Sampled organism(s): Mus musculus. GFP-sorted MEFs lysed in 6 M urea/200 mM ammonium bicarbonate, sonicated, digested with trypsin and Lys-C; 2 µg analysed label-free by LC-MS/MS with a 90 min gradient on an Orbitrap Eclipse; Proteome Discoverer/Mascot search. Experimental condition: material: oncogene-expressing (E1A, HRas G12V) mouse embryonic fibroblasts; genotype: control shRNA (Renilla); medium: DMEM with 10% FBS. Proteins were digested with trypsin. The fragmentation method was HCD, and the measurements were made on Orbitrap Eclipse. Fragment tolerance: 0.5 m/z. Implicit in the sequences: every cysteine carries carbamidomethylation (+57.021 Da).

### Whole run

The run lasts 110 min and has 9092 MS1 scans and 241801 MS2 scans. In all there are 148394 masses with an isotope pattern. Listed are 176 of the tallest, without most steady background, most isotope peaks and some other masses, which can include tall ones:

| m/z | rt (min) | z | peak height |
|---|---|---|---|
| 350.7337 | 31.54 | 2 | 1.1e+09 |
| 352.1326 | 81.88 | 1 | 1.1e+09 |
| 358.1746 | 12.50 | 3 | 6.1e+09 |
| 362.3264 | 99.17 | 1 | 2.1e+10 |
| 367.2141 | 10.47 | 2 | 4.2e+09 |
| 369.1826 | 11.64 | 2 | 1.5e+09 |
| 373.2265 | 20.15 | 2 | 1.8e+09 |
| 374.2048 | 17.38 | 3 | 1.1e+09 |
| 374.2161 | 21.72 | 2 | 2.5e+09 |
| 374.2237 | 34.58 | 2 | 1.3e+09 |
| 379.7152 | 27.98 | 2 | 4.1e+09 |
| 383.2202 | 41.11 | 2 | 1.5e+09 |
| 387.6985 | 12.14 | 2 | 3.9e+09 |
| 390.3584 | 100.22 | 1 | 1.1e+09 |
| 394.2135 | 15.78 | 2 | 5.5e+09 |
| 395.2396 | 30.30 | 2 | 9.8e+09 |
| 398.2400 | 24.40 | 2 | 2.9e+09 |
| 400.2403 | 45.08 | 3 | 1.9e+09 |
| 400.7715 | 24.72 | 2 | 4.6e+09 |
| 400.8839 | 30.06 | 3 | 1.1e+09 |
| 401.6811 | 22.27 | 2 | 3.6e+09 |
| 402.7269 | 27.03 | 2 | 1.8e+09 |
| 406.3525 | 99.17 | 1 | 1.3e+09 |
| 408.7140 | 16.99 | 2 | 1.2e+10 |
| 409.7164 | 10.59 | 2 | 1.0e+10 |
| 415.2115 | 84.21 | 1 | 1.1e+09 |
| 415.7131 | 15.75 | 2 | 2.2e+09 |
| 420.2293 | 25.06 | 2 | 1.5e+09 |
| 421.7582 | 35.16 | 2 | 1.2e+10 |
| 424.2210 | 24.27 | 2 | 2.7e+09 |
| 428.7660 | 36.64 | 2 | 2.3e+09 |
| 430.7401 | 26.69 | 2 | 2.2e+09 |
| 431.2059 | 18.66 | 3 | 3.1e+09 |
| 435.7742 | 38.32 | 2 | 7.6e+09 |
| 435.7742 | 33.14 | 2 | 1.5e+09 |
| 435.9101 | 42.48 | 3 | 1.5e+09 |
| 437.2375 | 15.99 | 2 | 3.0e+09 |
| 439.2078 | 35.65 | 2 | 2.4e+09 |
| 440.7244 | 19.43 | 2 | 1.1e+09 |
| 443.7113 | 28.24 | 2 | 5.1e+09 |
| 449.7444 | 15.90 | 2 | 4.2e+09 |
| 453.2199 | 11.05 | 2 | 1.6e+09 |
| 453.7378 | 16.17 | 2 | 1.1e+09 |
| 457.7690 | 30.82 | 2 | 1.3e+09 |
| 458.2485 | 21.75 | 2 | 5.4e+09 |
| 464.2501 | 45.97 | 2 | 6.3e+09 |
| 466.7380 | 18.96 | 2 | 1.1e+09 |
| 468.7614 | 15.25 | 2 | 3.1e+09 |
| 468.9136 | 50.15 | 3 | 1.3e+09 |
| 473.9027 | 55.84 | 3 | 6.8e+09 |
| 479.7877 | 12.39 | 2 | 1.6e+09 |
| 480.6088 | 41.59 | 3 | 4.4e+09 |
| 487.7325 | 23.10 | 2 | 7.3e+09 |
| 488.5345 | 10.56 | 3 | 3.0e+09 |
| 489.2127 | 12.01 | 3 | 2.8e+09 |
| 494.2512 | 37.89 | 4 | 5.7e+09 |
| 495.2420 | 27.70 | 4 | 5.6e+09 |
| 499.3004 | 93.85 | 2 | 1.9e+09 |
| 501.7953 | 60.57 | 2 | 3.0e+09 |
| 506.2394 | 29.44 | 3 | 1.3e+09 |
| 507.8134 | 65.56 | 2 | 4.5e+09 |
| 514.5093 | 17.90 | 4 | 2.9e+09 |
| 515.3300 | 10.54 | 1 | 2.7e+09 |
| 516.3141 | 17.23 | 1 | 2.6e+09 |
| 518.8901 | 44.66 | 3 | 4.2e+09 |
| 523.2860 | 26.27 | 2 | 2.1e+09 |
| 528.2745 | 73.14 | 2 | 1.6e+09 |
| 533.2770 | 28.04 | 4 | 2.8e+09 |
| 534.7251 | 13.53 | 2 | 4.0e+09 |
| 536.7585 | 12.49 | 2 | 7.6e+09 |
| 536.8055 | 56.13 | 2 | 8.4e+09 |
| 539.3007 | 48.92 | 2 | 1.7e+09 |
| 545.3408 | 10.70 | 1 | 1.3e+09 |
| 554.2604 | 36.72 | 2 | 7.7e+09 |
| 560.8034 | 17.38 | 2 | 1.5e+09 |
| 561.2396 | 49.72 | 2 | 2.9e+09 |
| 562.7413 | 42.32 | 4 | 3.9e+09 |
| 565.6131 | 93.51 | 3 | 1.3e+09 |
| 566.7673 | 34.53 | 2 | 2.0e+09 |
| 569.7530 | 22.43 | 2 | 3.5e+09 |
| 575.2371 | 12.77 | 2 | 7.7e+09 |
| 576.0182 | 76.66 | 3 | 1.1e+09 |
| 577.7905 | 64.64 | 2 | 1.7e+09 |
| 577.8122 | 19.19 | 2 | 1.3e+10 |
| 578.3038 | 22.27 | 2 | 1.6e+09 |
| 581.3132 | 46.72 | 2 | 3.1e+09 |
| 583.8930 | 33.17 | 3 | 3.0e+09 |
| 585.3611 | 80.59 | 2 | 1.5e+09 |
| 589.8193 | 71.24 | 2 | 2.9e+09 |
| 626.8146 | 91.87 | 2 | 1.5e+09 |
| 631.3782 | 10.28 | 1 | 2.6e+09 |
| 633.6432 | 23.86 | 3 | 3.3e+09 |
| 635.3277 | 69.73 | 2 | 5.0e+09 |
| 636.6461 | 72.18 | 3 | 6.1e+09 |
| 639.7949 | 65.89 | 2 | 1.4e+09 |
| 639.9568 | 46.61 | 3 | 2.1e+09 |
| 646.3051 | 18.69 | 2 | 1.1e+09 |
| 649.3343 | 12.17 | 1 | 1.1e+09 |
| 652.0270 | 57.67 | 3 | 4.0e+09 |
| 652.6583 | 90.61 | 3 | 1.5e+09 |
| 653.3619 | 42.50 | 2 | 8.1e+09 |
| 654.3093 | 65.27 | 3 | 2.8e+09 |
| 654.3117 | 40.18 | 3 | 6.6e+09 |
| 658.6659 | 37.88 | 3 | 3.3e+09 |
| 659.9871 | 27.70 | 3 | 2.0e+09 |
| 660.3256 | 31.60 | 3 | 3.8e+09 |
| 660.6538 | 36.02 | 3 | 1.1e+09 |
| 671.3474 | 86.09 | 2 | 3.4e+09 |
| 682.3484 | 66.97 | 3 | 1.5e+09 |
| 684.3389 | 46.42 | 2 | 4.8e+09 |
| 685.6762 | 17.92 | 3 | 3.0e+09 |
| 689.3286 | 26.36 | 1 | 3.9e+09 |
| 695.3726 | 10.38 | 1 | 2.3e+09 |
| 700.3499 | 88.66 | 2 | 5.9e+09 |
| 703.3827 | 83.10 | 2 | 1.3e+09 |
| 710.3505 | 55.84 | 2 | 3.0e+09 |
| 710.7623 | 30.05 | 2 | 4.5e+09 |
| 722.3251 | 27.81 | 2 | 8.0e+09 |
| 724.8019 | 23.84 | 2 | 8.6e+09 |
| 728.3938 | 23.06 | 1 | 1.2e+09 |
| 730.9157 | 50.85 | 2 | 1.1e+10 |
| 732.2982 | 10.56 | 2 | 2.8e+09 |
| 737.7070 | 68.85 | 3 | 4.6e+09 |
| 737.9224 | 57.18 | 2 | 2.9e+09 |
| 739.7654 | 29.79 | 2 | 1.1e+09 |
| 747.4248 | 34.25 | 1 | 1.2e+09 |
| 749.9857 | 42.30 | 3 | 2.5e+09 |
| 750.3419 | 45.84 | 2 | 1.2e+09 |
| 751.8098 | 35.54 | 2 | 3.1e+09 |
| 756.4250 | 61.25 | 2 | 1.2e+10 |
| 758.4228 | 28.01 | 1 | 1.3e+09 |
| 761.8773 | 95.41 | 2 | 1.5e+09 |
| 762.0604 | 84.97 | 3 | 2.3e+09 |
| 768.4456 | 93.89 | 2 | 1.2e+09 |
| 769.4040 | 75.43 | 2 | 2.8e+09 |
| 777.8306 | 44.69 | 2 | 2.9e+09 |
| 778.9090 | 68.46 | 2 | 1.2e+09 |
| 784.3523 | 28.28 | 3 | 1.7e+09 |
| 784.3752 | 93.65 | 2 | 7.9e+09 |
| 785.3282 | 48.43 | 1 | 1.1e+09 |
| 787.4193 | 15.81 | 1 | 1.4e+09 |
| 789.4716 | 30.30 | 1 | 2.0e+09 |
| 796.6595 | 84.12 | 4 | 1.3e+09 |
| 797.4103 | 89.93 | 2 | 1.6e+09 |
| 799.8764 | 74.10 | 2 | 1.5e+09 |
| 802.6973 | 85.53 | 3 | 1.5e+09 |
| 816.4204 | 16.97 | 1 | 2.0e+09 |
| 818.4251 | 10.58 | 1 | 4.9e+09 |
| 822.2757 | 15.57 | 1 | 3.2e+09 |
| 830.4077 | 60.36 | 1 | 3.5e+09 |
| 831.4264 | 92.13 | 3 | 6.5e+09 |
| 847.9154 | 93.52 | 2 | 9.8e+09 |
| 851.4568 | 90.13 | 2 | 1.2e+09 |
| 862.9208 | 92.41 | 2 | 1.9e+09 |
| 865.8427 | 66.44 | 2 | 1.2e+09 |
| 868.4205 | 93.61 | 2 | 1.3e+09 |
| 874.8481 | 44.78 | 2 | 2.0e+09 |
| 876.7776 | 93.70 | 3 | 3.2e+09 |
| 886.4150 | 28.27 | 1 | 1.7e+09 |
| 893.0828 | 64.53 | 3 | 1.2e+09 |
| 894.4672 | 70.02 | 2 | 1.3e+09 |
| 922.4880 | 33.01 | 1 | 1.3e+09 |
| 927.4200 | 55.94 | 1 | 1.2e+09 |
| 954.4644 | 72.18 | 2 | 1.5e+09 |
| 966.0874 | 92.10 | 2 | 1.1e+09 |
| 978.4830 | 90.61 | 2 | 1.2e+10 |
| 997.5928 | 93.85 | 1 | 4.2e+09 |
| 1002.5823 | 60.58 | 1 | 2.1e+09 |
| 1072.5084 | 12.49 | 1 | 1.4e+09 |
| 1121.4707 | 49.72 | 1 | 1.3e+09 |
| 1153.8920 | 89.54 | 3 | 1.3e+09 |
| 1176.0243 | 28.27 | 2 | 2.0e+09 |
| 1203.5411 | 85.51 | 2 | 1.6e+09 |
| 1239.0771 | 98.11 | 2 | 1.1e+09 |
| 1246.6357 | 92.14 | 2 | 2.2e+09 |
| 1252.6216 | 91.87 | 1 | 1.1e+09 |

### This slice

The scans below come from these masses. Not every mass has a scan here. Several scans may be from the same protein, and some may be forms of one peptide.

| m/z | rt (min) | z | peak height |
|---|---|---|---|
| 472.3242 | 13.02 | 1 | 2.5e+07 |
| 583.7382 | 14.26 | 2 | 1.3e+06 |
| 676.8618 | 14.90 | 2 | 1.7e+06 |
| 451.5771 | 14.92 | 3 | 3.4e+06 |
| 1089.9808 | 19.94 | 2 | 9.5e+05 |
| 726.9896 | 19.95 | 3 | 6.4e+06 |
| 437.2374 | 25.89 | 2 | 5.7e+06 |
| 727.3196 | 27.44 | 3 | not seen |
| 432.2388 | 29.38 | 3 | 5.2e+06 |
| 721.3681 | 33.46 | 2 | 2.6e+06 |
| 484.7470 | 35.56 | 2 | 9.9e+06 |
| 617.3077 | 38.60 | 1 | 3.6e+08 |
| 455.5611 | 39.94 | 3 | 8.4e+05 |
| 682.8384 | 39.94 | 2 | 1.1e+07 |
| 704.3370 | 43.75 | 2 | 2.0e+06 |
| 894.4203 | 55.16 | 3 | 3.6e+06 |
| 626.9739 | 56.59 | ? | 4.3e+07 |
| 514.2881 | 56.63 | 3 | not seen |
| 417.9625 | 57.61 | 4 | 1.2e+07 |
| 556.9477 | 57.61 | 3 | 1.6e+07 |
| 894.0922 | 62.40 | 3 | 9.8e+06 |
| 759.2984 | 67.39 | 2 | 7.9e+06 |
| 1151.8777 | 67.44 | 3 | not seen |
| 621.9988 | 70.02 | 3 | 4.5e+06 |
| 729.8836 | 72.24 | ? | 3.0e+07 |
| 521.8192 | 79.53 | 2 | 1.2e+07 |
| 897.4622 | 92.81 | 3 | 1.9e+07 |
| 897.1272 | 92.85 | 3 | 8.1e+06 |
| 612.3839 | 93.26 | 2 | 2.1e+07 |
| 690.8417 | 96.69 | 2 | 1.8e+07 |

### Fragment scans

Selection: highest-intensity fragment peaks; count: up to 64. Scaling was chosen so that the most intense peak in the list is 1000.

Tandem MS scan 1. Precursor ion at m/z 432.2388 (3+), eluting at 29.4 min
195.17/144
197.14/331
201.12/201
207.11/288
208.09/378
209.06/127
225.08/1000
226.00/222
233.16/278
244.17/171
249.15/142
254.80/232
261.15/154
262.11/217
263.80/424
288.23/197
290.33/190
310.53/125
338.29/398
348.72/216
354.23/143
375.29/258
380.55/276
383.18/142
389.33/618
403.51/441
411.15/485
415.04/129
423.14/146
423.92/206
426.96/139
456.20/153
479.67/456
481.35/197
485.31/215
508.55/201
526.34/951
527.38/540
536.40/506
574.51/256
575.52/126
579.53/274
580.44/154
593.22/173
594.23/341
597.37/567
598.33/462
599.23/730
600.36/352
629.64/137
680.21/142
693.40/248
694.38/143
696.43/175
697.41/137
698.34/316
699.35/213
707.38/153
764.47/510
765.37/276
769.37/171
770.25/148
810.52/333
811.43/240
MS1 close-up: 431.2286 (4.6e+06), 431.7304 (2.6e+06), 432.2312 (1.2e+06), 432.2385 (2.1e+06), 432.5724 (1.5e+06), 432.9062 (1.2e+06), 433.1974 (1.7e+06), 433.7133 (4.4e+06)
Peak assignments:
* 288.23 = y2
* 389.33 = y3
* 195.17 = y3++
* 526.34 = y4
* 263.80 = y4++
* 597.37 = y5
* 696.43 = y6
* 348.72 = y6++
* 810.52 = y7
* 479.67 = y8++
* 403.51 = y10+++
* 225.08 = b2
* 338.29 = b3
* 485.31 = b4
* 599.23 = b5
* 698.34 = b6
* 769.37 = b7
* 207.11 = b2-H2O
* 197.14 = a2
* 600.36 = b5 iso1
Interpretation: SHLFNVAHTLR (0.99)

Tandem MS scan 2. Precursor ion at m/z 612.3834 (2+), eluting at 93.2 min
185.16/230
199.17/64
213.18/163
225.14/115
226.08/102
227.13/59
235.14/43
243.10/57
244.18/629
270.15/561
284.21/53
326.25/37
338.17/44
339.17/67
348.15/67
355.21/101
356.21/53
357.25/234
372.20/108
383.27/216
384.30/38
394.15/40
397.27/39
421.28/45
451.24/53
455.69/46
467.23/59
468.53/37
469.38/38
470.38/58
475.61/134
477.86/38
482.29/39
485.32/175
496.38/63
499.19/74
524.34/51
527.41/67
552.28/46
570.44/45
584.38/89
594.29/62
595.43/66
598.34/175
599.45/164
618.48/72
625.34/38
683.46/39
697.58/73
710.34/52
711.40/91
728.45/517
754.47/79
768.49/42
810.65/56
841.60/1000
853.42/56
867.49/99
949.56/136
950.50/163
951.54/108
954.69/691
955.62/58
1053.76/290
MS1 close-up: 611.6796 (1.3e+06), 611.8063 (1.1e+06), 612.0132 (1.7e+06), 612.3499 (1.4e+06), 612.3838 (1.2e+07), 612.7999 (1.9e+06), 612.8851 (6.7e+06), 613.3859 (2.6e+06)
Peak assignments:
* 244.18 = y2
* 357.25 = y3
* 470.38 = y4
* 599.45 = y5
* 728.45 = y6
* 841.60 = y7
* 421.28 = y7++
* 954.69 = y8
* 477.86 = y8++
* 1053.76 = y9
* 527.41 = y9++
* 270.15 = b3
* 383.27 = b4
* 496.38 = b5
* 625.34 = b6
* 754.47 = b7
* 867.49 = b8
* 339.17 = y3-H2O
* 710.34 = y6-H2O
* 711.40 = y6-NH3
* 355.21 = a4
* 384.30 = b4 iso1
* 955.62 = y8 iso1
Interpretation: GIVLLEELLPK (0.99)

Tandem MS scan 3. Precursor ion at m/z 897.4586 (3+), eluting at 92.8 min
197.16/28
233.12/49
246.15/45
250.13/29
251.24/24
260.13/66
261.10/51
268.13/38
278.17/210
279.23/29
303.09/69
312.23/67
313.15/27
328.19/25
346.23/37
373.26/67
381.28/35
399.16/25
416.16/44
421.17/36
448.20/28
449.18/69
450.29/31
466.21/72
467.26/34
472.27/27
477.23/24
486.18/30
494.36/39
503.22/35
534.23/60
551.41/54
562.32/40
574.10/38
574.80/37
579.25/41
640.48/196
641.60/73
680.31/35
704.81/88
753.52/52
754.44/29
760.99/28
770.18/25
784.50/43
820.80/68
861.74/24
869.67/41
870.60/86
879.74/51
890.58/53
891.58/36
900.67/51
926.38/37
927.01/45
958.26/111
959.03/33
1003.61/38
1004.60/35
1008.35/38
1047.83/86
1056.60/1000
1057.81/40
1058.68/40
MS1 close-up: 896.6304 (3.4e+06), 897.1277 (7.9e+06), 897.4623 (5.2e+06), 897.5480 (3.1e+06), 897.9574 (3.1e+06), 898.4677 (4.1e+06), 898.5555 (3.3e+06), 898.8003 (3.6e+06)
Peak assignments:
* 373.26 = y3
* 472.27 = y4
* 640.48 = y6
* 753.52 = y7
* 890.58 = y8
* 1003.61 = y9
* 958.26 = y16++
* 1056.60 = y18++
* 704.81 = y18+++
* 278.17 = b2
* 466.21 = b4
* 579.25 = b5
* 1047.83 = y18-H2O++
* 448.20 = b4-H2O
* 449.18 = b4-NH3
* 250.13 = a2
* 641.60 = y6 iso1
* 754.44 = y7 iso1
* 891.58 = y8 iso1
Interpretation: YNMGLPVDFDQYN[Deamidated]ELHLPAVILK (0.60); else YNMGLPVDFDQ[Deamidated]YNELHLPAVILK (0.15)
The fragments leave the site open.

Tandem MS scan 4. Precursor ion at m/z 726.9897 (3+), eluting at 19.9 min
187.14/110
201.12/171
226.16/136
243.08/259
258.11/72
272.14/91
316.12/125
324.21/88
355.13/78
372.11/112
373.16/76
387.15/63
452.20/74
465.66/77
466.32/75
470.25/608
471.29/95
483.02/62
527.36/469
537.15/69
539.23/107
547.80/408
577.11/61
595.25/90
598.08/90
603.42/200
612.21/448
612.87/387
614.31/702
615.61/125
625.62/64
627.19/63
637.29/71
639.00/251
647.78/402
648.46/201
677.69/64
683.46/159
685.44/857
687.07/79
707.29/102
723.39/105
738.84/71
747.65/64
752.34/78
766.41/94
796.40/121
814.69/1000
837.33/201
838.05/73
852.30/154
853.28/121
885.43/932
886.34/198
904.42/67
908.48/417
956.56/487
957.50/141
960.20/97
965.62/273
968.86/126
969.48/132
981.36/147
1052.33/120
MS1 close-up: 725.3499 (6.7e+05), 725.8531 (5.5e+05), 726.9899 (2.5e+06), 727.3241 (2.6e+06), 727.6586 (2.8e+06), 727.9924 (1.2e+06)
Peak assignments:
* 470.25 = y4
* 527.36 = y5
* 614.31 = y6
* 685.44 = y7
* 814.69 = y8
* 885.43 = y9
* 956.56 = y10
* 707.29 = y15++
* 968.86 = y20++
* 243.08 = b2
* 372.11 = b3
* 637.29 = b6
* 766.41 = b7
* 837.33 = b8
* 908.48 = b9
* 965.62 = b10
* 547.80 = b11++
* 612.21 = b12++
* 647.78 = b13++
* 683.46 = b14++
* 258.11 = y2-H2O
* 452.20 = y4-H2O
* 796.40 = y8-H2O
* 960.20 = y20-H2O++
* 226.16 = b2-NH3
* 639.00 = b13-H2O++
* 738.84 = b15-H2O++
* 603.42 = b12-H2O++ or y19+++
* 471.29 = y4 iso1
* 886.34 = y9 iso1
* 957.50 = y10 iso1
Interpretation: NQEAGHEAAGEEAAEASGPPEK (0.99)

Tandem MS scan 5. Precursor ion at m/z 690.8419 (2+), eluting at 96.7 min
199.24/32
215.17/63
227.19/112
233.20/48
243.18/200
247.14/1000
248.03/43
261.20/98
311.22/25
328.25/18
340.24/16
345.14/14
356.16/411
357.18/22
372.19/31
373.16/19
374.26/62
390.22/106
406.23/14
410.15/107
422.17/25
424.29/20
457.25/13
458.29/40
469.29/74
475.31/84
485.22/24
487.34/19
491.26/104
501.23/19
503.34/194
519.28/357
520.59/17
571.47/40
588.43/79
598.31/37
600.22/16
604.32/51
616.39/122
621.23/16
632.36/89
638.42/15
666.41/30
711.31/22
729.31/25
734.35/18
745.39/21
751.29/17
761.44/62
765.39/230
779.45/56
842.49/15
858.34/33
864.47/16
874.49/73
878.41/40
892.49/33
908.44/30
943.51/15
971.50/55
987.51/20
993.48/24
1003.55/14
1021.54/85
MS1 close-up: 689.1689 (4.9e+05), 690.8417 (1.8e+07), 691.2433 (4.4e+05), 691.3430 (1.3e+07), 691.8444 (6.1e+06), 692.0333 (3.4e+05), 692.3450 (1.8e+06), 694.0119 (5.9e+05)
Peak assignments:
* 247.14 = y2
* 410.15 = y3
* 765.39 = y6
* 878.41 = y7
* 243.18 = b2
* 356.16 = b3
* 503.34 = b4
* 616.39 = b5
* 842.49 = b7
* 971.50 = b8
* 485.22 = b4-H2O
* 598.31 = b5-H2O
* 215.17 = a2
* 328.25 = a3
* 475.31 = a4
* 588.43 = a5
* 357.18 = b3 iso1
Interpretation: LELFLPEEYPM (0.99)

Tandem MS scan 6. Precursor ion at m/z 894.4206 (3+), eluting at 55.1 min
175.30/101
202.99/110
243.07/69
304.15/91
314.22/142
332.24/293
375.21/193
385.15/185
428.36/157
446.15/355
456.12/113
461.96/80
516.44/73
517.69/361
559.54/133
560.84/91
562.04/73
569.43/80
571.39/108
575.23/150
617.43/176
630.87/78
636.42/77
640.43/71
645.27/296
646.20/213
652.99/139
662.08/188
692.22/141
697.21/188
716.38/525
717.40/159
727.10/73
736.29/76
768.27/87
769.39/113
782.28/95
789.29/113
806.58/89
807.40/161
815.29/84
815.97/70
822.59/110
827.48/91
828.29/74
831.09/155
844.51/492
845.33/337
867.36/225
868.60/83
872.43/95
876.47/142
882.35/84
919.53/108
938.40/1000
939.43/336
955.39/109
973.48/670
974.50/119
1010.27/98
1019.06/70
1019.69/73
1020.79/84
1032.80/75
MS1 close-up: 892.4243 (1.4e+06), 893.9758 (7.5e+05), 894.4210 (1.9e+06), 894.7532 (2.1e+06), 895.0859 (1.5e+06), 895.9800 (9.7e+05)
Peak assignments:
* 175.30 = y1
* 304.15 = y2
* 375.21 = y3
* 446.15 = y4
* 645.27 = y6
* 716.38 = y7
* 844.51 = y8
* 973.48 = y9
* 872.43 = y17++
* 202.99 = b2
* 332.24 = b3
* 768.27 = b7
* 867.36 = b8
* 938.40 = b9
* 662.08 = b13++
* 697.21 = b14++
* 919.53 = b18++
* 1019.06 = b20++
* 955.39 = y9-H2O
* 652.99 = b13-H2O++
* 827.48 = y8-NH3 or y24+++
* 717.40 = y7 iso1
* 845.33 = y8 iso1
* 939.43 = b9 iso1
* 974.50 = y9 iso1
Interpretation: MAEIGEHVAPSEAAN[Deamidated]SLEQAQAAAER (0.90)

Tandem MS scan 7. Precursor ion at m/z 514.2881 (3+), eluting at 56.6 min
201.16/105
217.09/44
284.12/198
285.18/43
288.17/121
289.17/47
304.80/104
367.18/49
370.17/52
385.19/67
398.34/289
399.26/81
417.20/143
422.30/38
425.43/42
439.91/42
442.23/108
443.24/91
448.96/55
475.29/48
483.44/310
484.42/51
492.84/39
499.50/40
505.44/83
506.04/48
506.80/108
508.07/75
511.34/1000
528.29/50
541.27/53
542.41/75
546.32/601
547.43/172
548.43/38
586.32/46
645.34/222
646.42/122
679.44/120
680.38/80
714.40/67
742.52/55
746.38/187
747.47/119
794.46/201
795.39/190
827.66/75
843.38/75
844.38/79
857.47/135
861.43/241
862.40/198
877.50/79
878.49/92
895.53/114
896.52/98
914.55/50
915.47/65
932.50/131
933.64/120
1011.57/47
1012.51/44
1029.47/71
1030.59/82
Peak assignments:
* 288.17 = y2
* 417.20 = y3
* 546.32 = y4
* 645.34 = y5
* 746.38 = y6
* 861.43 = y7
* 932.50 = y8
* 1029.47 = y9
* 398.34 = b4
* 511.34 = b5
* 304.80 = b6++
* 679.44 = b7
* 794.46 = b8
* 895.53 = b9
* 528.29 = y4-H2O
* 843.38 = y7-H2O
* 844.38 = y7-NH3
* 915.47 = y8-NH3
* 877.50 = b9-H2O
* 878.49 = b9-NH3
* 483.44 = a5
* 547.43 = y4 iso1
* 646.42 = y5 iso1
Interpretation: RGIALPADTVEELR selected as M+1 (0.99)

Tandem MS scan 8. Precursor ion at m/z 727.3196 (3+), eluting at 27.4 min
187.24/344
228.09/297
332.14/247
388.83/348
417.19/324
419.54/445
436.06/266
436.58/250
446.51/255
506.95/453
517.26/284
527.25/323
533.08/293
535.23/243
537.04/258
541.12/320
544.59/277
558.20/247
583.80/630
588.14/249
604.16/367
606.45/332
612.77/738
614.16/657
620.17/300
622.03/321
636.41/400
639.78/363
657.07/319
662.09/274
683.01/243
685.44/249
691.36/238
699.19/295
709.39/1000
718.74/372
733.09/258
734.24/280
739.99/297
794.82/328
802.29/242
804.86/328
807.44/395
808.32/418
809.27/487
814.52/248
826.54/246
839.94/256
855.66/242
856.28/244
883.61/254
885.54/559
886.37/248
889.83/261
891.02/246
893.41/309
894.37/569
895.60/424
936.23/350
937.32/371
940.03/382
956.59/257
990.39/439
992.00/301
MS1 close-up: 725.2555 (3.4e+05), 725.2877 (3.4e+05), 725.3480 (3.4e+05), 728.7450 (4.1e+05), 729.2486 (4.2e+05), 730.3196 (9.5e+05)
Against scan 4, the neutral mass is about 0.99 Da heavier. Shared peaks include that scan's y5, y6, y7, y8, y9 and y10.
Peak assignments:
* 527.25 = y5
* 614.16 = y6
* 685.44 = y7
* 814.52 = y8
* 885.54 = y9
* 956.59 = y10
* 636.41 = y13++
* 612.77 = b12++
* 856.28 = b18++
* 620.17 = b6-H2O
* 886.37 = y9 iso1
Interpretation: N[Deamidated]QEAGHEAAGEEAAEASGPPEK (0.70); else NQ[Deamidated]EAGHEAAGEEAAEASGPPEK (0.15)
The fragments leave the site open.

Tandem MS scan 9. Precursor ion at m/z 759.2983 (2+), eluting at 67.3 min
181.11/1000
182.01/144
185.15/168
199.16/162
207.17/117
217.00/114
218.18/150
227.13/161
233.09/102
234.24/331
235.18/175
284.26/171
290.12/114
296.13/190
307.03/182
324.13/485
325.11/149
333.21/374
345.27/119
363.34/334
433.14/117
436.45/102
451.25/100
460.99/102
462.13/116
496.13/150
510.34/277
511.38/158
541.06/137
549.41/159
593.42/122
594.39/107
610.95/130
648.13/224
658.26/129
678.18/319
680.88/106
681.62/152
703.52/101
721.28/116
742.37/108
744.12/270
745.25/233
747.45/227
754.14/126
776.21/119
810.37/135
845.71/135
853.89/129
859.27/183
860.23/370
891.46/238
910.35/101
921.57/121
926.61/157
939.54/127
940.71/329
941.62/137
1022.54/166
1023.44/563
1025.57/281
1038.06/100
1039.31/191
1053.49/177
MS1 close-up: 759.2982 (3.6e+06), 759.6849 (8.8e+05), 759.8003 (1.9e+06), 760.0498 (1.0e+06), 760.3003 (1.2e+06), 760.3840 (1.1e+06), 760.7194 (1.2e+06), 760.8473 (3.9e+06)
Peak assignments:
* 234.24 = y2
* 363.34 = y3
* 510.34 = y4
* 859.27 = y7
* 1022.54 = y8
* 678.18 = y11++
* 324.13 = b2
* 496.13 = b4
* 345.27 = y3-H2O
* 296.13 = a2
Interpretation: YCGDYDSFFESK (0.99)

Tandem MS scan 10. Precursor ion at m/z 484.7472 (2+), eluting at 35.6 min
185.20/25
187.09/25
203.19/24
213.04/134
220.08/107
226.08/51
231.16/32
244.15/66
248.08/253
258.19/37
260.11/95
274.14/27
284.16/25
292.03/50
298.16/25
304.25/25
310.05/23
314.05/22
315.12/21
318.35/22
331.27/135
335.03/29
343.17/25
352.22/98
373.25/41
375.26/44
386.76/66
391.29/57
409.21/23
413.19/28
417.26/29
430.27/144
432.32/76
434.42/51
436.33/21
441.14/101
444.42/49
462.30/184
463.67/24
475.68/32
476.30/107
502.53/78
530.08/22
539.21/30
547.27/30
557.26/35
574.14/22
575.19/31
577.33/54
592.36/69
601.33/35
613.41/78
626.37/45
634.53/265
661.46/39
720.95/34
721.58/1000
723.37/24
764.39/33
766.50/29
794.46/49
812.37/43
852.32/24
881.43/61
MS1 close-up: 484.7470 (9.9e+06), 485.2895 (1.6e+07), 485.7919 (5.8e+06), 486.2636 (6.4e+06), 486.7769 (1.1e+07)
Peak assignments:
* 260.11 = y2
* 331.27 = y3
* 430.27 = y4
* 577.33 = y5
* 634.53 = y6
* 721.58 = y7
* 881.43 = y8
* 441.14 = y8++
* 248.08 = b2
* 335.03 = b3
* 539.21 = b5
* 352.22 = y7-H2O++
* 220.08 = a2
Interpretation: SCSGFVAIK (0.99)

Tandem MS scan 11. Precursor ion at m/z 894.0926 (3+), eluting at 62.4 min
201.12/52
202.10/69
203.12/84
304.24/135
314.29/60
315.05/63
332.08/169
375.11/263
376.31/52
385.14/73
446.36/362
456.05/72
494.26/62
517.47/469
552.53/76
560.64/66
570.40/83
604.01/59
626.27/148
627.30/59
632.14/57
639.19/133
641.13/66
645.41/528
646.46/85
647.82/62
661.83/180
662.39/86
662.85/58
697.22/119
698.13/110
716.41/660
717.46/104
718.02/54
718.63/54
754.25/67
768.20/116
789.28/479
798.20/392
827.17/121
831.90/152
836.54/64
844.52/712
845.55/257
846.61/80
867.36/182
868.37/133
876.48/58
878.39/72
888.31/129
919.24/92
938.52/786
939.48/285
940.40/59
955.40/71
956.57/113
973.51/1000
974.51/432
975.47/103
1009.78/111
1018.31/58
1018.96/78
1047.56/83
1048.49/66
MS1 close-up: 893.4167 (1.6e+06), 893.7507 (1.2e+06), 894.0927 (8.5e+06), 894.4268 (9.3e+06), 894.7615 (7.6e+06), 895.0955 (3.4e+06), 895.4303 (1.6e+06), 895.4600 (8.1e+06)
Relative to scan 6, this peptide measures about 0.98 Da lighter. The peaks in common include scan 6's b18++, y2, y3, y4, y6, y7, y8 and y9.
Peak assignments:
* 304.24 = y2
* 375.11 = y3
* 446.36 = y4
* 517.47 = y5
* 645.41 = y6
* 716.41 = y7
* 844.52 = y8
* 973.51 = y9
* 827.17 = y24+++
* 203.12 = b2
* 332.08 = b3
* 768.20 = b7
* 867.36 = b8
* 938.52 = b9
* 626.27 = b12++
* 661.83 = b13++
* 697.22 = b14++
* 798.20 = b16++
* 919.24 = b18++
* 956.57 = y9-NH3
* 1009.78 = b20-H2O++
* 888.31 = prec-H2O+++
* 646.46 = y6 iso1
* 717.46 = y7 iso1
* 845.55 = y8 iso1
* 939.48 = b9 iso1
* 974.51 = y9 iso1
Interpretation: MAEIGEHVAPSEAANSLEQAQAAAER (0.99)

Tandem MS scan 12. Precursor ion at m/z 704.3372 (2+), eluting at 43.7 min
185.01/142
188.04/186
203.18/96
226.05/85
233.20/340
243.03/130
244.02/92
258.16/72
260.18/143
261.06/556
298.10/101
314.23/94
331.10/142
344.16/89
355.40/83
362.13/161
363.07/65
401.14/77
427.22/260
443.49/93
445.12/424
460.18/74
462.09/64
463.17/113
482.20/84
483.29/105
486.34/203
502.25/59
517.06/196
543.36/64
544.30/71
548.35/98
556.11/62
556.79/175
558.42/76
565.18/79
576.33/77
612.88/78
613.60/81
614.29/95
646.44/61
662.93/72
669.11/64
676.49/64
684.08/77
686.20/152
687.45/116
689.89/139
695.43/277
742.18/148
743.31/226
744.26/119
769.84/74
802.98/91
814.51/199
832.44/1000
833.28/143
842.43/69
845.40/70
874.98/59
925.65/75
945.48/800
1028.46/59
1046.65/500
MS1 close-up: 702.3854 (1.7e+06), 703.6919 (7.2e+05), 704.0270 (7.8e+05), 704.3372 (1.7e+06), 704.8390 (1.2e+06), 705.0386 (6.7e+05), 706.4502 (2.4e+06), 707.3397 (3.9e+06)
Peak assignments:
* 260.18 = y2
* 331.10 = y3
* 460.18 = y4
* 646.44 = y6
* 832.44 = y8
* 945.48 = y9
* 1046.65 = y10
* 261.06 = b2
* 362.13 = b3
* 463.17 = b4
* 576.33 = b5
* 314.23 = y3-NH3
* 1028.46 = y10-H2O
* 243.03 = b2-H2O
* 344.16 = b3-H2O
* 445.12 = b4-H2O
* 233.20 = a2
* 548.35 = a5
* 695.43 = prec-H2O++
* 833.28 = y8 iso1
Interpretation: METTIEGEGEALK (0.99)

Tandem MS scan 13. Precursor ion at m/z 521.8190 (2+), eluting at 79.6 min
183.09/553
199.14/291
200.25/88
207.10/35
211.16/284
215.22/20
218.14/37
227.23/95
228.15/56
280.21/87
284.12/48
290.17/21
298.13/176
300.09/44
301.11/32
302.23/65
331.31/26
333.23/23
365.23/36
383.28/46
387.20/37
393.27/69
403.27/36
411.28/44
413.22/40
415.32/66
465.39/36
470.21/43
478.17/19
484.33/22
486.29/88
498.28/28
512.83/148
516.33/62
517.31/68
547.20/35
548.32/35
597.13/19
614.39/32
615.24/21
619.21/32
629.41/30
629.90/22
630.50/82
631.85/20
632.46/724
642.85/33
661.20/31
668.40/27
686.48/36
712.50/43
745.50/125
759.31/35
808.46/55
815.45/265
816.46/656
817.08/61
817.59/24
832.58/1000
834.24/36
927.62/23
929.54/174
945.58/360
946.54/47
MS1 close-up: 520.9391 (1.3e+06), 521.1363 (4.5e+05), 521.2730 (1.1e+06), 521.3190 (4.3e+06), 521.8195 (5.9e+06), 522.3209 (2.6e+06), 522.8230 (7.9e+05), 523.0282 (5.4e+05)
Peak assignments:
* 218.14 = y2
* 331.31 = y3
* 632.46 = y6
* 745.50 = y7
* 832.58 = y8
* 945.58 = y9
* 211.16 = b2
* 298.13 = b3
* 411.28 = b4
* 712.50 = b7
* 517.31 = y5-H2O
* 614.39 = y6-H2O
* 815.45 = y8-NH3
* 927.62 = y9-H2O
* 280.21 = b3-H2O
* 393.27 = b4-H2O
* 183.09 = a2
* 383.28 = a4
* 512.83 = prec-H2O++
* 946.54 = y9 iso1
Interpretation: PLSLPGFLAK (0.99)

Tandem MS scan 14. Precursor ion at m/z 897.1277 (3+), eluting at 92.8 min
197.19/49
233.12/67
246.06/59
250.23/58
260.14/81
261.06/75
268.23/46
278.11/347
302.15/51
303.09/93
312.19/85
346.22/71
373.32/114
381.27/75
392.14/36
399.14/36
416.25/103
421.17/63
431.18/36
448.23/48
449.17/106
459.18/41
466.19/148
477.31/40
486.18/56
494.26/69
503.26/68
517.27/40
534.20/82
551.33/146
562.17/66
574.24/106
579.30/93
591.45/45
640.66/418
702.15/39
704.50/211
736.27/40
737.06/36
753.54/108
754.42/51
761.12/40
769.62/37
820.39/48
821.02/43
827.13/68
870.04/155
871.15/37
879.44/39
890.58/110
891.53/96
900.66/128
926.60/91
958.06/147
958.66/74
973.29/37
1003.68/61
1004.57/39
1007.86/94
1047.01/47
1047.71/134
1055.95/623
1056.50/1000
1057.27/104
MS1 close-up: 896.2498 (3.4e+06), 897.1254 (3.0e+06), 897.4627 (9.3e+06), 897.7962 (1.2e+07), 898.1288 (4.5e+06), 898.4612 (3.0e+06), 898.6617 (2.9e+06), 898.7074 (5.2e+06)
Peak assignments:
* 373.32 = y3
* 753.54 = y7
* 890.58 = y8
* 1003.68 = y9
* 416.25 = y11+++
* 769.62 = y13++
* 827.13 = y14++
* 958.06 = y16++
* 1007.86 = y17++
* 1056.50 = y18++
* 704.50 = y18+++
* 278.11 = b2
* 466.19 = b4
* 579.30 = b5
* 392.14 = b3-NH3
* 448.23 = b4-H2O
* 449.17 = b4-NH3
* 250.23 = a2
* 381.27 = a3
* 551.33 = a5
* 260.14 = y2 or b2-H2O
* 640.66 = b11++ or y6
* 900.66 = y15++ or b15++
* 754.42 = y7 iso1
* 1004.57 = y9 iso1
Interpretation: YNMGLPVDFDQYNELHLPAVILK (0.99)

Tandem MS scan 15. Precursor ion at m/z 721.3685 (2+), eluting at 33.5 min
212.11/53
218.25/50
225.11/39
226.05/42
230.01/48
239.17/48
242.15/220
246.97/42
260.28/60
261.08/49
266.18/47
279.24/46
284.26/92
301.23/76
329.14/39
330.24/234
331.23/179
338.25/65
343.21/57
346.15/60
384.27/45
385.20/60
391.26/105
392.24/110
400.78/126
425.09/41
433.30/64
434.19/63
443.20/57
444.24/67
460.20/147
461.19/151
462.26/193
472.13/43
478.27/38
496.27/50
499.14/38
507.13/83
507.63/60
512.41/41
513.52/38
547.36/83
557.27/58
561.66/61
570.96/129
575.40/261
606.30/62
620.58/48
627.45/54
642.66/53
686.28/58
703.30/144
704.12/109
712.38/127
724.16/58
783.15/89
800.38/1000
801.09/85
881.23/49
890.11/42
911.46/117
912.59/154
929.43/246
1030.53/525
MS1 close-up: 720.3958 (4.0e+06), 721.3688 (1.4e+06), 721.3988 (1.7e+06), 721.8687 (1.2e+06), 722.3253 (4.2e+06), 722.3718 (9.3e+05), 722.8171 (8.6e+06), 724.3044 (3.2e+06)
Peak assignments:
* 218.25 = y2
* 346.15 = y3
* 461.19 = y4
* 575.40 = y5
* 703.30 = y6
* 800.38 = y7
* 400.78 = y7++
* 929.43 = y8
* 1030.53 = y9
* 284.26 = b3
* 329.14 = y3-NH3
* 443.20 = y4-H2O
* 444.24 = y4-NH3
* 557.27 = y5-H2O
* 686.28 = y6-NH3
* 911.46 = y8-H2O
* 570.96 = y10-H2O++
* 266.18 = b3-H2O
* 496.27 = b5-NH3
* 384.27 = a4
* 712.38 = prec-H2O++
Interpretation: GLLQTEPQNN[Deamidated]QAK (0.50); else GLLQTEPQN[Deamidated]NQAK (0.45)
The fragments leave the site open.

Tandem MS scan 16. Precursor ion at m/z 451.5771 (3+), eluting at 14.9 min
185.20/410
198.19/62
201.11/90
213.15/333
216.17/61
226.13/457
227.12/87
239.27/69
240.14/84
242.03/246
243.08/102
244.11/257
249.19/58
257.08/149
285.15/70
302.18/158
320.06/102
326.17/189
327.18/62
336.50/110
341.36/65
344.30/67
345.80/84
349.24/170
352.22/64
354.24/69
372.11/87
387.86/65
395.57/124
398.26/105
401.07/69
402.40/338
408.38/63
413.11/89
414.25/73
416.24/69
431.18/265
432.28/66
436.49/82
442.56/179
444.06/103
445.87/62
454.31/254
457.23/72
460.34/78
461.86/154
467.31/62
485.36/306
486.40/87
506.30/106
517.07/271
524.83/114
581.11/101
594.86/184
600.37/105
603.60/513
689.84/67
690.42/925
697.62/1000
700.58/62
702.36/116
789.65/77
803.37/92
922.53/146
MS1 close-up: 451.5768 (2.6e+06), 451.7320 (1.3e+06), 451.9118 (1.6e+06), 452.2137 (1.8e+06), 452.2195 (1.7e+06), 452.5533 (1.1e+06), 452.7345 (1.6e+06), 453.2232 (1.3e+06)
Peak assignments:
* 244.11 = y2
* 372.11 = y3
* 485.36 = y4
* 600.37 = y5
* 349.24 = y6++
* 922.53 = y8
* 461.86 = y8++
* 431.18 = b4
* 603.60 = b11++
* 226.13 = y2-H2O
* 354.24 = y3-H2O
* 467.31 = y4-H2O
* 285.15 = b3-H2O
* 594.86 = b11-H2O++
* 413.11 = y7++ or b4-H2O
* 432.28 = b4 iso1
* 486.40 = y4 iso1
Interpretation: SSQQPQPDLKPK (0.99)

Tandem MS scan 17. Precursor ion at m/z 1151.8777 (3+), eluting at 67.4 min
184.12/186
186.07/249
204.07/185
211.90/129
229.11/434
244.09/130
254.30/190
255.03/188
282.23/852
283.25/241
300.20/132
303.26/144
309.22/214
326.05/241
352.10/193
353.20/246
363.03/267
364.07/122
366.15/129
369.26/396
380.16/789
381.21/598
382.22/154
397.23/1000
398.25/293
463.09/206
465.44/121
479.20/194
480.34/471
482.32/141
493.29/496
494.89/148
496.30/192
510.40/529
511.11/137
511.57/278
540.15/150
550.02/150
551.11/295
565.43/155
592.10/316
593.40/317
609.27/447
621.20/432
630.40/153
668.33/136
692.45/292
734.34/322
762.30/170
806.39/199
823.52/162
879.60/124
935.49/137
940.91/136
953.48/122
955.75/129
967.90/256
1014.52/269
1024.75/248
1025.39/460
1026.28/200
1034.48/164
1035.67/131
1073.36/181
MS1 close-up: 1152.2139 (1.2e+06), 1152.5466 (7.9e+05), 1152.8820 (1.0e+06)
Peak assignments:
* 303.26 = y2
* 463.09 = y3
* 621.20 = y5
* 734.34 = y6
* 1034.48 = y9
* 1025.39 = y18++
* 229.11 = b2
* 326.05 = b3
* 397.23 = b4
* 510.40 = b5
* 609.27 = b6
* 309.22 = b3-NH3
* 380.16 = b4-NH3
* 967.90 = y17++ or b18++
* 398.25 = b4 iso1
* 1035.67 = y9 iso1
Interpretation: NNPAIVVIGNN[Deamidated]GQINYDHQNDGATQALASCQR (0.35); else NNPAIVVIGNNGQIN[Deamidated]YDHQNDGATQALASCQR (0.35); else NNPAIVVIGN[Deamidated]NGQINYDHQNDGATQALASCQR (0.10); else NNPAIVVIGNNGQINYDHQN[Deamidated]DGATQALASCQR (0.05)
The fragments leave the site open.

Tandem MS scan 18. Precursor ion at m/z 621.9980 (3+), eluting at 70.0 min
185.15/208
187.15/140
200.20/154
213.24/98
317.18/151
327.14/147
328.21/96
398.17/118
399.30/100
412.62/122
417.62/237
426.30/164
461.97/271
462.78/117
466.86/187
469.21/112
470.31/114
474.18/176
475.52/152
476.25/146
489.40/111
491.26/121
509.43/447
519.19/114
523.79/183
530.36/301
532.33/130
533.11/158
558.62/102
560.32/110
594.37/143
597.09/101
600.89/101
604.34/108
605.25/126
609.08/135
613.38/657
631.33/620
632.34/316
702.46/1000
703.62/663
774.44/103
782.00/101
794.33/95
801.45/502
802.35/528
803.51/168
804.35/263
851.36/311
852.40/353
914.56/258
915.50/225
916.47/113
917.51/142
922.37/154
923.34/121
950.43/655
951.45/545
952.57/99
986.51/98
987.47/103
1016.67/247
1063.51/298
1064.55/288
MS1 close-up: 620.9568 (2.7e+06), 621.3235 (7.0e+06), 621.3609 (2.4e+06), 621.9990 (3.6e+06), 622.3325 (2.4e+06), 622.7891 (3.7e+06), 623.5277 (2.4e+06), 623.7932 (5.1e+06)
Peak assignments:
* 317.18 = y3
* 530.36 = y5
* 631.33 = y6
* 702.46 = y7
* 801.45 = y8
* 914.56 = y9
* 476.25 = b4
* 794.33 = b7
* 851.36 = b8
* 426.30 = b8++
* 950.43 = b9
* 1063.51 = b10
* 532.33 = b10++
* 774.44 = b15++
* 466.86 = b9-H2O++
* 398.17 = b7++ or y4-H2O
* 632.34 = y6 iso1
Interpretation: GFRN[Deamidated]GNFGVLVATNVAAR (0.95)

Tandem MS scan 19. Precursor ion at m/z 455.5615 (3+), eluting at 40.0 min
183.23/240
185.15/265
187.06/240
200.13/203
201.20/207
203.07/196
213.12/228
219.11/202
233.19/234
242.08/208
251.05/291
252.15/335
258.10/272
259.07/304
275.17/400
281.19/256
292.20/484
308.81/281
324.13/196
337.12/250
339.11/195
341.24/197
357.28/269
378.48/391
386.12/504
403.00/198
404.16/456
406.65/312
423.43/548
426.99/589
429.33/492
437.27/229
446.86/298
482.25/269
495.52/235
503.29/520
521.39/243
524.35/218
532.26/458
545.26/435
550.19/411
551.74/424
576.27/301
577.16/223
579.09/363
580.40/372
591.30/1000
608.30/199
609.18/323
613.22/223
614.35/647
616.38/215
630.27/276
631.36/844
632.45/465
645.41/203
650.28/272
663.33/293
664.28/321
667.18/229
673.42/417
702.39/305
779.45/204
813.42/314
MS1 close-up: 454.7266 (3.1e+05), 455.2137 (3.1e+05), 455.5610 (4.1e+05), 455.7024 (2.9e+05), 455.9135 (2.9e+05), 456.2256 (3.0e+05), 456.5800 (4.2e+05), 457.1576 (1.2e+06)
Peak assignments:
* 275.17 = y2
* 404.16 = y3
* 503.29 = y4
* 631.36 = y5
* 702.39 = y6
* 259.07 = b2
* 550.19 = b4
* 663.33 = b5
* 258.10 = y2-NH3
* 632.45 = y5 iso1
Interpretation: EEYQLAQVEQK (0.99)

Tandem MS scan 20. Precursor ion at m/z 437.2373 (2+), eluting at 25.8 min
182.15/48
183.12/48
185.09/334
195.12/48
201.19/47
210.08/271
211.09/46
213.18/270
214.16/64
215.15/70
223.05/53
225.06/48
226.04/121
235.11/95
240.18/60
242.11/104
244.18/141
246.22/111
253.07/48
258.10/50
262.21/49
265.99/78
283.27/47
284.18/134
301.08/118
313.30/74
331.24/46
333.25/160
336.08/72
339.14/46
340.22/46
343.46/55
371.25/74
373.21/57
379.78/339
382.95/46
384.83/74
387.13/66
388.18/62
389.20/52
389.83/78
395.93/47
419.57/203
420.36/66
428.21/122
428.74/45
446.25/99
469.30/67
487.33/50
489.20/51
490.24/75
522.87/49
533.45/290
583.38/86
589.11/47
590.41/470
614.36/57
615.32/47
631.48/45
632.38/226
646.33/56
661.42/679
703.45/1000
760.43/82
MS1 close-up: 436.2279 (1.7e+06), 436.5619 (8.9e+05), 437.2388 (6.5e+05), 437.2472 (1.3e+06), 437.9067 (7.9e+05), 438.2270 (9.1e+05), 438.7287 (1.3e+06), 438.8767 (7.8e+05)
Peak assignments:
* 246.22 = y2
* 333.25 = y3
* 446.25 = y4
* 533.45 = y5
* 590.41 = y6
* 661.42 = y7
* 379.78 = y8++
* 213.18 = b2
* 284.18 = b3
* 428.21 = b5
* 195.12 = b2-H2O
* 185.09 = a2
Interpretation: DPAGSISVK (0.99)

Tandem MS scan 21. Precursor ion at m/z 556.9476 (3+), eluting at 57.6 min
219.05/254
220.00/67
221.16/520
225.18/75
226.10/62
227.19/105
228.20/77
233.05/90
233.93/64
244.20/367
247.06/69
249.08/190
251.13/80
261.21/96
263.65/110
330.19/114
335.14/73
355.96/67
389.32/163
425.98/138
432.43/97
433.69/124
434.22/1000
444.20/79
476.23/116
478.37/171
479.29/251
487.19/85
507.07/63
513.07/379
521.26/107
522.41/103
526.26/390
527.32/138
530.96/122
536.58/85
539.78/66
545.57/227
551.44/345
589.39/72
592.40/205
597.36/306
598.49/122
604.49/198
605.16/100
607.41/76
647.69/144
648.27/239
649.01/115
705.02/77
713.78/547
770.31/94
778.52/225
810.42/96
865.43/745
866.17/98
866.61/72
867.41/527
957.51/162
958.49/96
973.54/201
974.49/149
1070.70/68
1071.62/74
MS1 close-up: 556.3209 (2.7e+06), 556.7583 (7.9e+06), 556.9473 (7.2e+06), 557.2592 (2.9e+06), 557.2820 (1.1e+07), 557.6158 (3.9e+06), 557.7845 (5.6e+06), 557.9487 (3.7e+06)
Compared with scan 1, the neutral mass is about 374.13 Da heavier. Shared peaks include scan 1's y3, y4, y4++, y5, y7 and y8++. Moved by the same mass: scan 1's b5 to 973.54 (b8 here), y6 to 1070.70 (y9 here).
Peak assignments:
* 389.32 = y3
* 526.26 = y4
* 263.65 = y4++
* 597.36 = y5
* 810.42 = y7
* 957.51 = y8
* 479.29 = y8++
* 1070.70 = y9
* 604.49 = y10++
* 648.27 = y11++
* 432.43 = y11+++
* 713.78 = y12++
* 476.23 = y12+++
* 244.20 = b2
* 973.54 = b8
* 487.19 = b8++
* 227.19 = b2-NH3
* 444.20 = b4-H2O
* 478.37 = b8-H2O++
* 527.32 = y4 iso1
* 598.49 = y5 iso1
* 958.49 = y8 iso1
* 974.49 = b8 iso1
Interpretation: DQMSHLFNVAHTLR (0.99)

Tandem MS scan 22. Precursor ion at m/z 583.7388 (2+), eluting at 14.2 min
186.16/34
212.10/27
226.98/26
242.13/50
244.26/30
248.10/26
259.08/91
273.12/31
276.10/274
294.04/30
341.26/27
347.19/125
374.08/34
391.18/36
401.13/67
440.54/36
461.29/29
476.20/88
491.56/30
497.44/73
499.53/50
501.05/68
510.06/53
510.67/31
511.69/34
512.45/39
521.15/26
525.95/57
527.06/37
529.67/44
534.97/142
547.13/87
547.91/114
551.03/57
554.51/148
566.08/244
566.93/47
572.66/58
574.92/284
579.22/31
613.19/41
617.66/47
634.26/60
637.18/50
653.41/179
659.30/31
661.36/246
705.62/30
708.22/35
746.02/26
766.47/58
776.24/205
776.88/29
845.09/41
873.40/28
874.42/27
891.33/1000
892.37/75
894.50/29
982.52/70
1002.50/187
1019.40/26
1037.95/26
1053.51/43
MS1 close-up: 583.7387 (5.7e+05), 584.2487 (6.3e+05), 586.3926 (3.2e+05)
Peak assignments:
* 347.19 = y3
* 476.20 = y4
* 547.13 = y5
* 661.36 = y6
* 776.24 = y7
* 891.33 = y8
* 1019.40 = y9
* 276.10 = b2
* 391.18 = b3
* 273.12 = y2-NH3
* 873.40 = y8-H2O
* 259.08 = b2-NH3
* 374.08 = b3-NH3
* 248.10 = a2
* 574.92 = prec-H2O++
* 892.37 = y8 iso1
Interpretation: FQDN[Deamidated]NAEGDR (0.95)

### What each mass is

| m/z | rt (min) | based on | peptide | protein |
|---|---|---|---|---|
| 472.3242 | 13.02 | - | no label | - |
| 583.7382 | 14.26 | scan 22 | FQDN[Deamidated]NAEGDR | Nup205 |
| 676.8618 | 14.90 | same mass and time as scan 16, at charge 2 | SSQQPQPDLKPK | Cobll1 |
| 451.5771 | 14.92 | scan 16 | SSQQPQPDLKPK | Cobll1 |
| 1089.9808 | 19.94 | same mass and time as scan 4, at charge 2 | NQEAGHEAAGEEAAEASGPPEK | Lyar |
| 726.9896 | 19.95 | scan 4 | NQEAGHEAAGEEAAEASGPPEK | Lyar |
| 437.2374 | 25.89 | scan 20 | DPAGSISVK | Cobll1 |
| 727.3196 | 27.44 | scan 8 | N[Deamidated]QEAGHEAAGEEAAEASGPPEK (site uncertain) | Lyar |
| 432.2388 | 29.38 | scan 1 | SHLFNVAHTLR | Cad |
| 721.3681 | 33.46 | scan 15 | GLLQTEPQNN[Deamidated]QAK (site uncertain) | Fis1 |
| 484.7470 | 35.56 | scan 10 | SCSGFVAIK | Sh3bgrl2 |
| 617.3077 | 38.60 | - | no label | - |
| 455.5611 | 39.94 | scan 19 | EEYQLAQVEQK | Ddx21 |
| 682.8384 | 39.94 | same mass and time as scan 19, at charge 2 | EEYQLAQVEQK | Ddx21 |
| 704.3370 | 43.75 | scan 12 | METTIEGEGEALK | Cobll1 |
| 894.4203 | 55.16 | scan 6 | MAEIGEHVAPSEAAN[Deamidated]SLEQAQAAAER | Cad |
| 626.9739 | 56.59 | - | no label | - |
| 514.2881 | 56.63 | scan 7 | RGIALPADTVEELR selected as M+1 | Ada |
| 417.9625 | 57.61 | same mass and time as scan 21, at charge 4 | DQMSHLFNVAHTLR | Cad |
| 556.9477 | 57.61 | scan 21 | DQMSHLFNVAHTLR | Cad |
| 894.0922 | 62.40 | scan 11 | MAEIGEHVAPSEAANSLEQAQAAAER | Cad |
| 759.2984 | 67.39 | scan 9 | YCGDYDSFFESK | Sh3bgrl2 |
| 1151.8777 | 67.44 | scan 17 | NNPAIVVIGNN[Deamidated]GQINYDHQNDGATQALASCQR (site uncertain) | Lman1 |
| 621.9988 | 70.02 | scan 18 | GFRN[Deamidated]GNFGVLVATNVAAR | Ddx21 |
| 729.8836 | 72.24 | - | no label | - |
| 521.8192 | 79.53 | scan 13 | PLSLPGFLAK | Ada |
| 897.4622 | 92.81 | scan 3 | YNMGLPVDFDQYN[Deamidated]ELHLPAVILK (uncertain) | Arhgap1, if the peptide is right |
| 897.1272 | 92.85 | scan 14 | YNMGLPVDFDQYNELHLPAVILK | Arhgap1 |
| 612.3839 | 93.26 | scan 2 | GIVLLEELLPK | Fis1 |
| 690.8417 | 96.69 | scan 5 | LELFLPEEYPM | Ube2n |

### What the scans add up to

- Scans 1, 6, 11 and 21: 3 peptides of Multifunctional protein CAD (Cad, B2RQC6). These scans cover residues 522-547 and 1935-1948 of its 2225 residues.
- Scans 2 and 15: 2 peptides of Mitochondrial fission 1 protein (Fis1, Q9CQ92). These scans cover residues 54-64 and 96-108 of its 152 residues.
- Scans 7 and 13: 2 peptides of Adenosine deaminase (Ada, P03958). These scans cover residues 34-47 and 55-64 of its 352 residues.
- Scans 9 and 10: 2 peptides of SH3 domain-binding glutamic acid-rich-like protein 2 (Sh3bgrl2, Q8BG73). These scans cover residues 9-17 and 75-86 of its 107 residues.
- Scans 12, 16 and 20: 3 peptides of Cordon-bleu protein-like 1 (Cobll1, Q3UMF0). These scans cover residues 512-520, 622-634 and 871-882 of its 1273 residues.
- Scans 18 and 19: 2 peptides of Nucleolar RNA helicase 2 (Ddx21, Q9JIK5). These scans cover residues 554-571 and 617-627 of its 851 residues.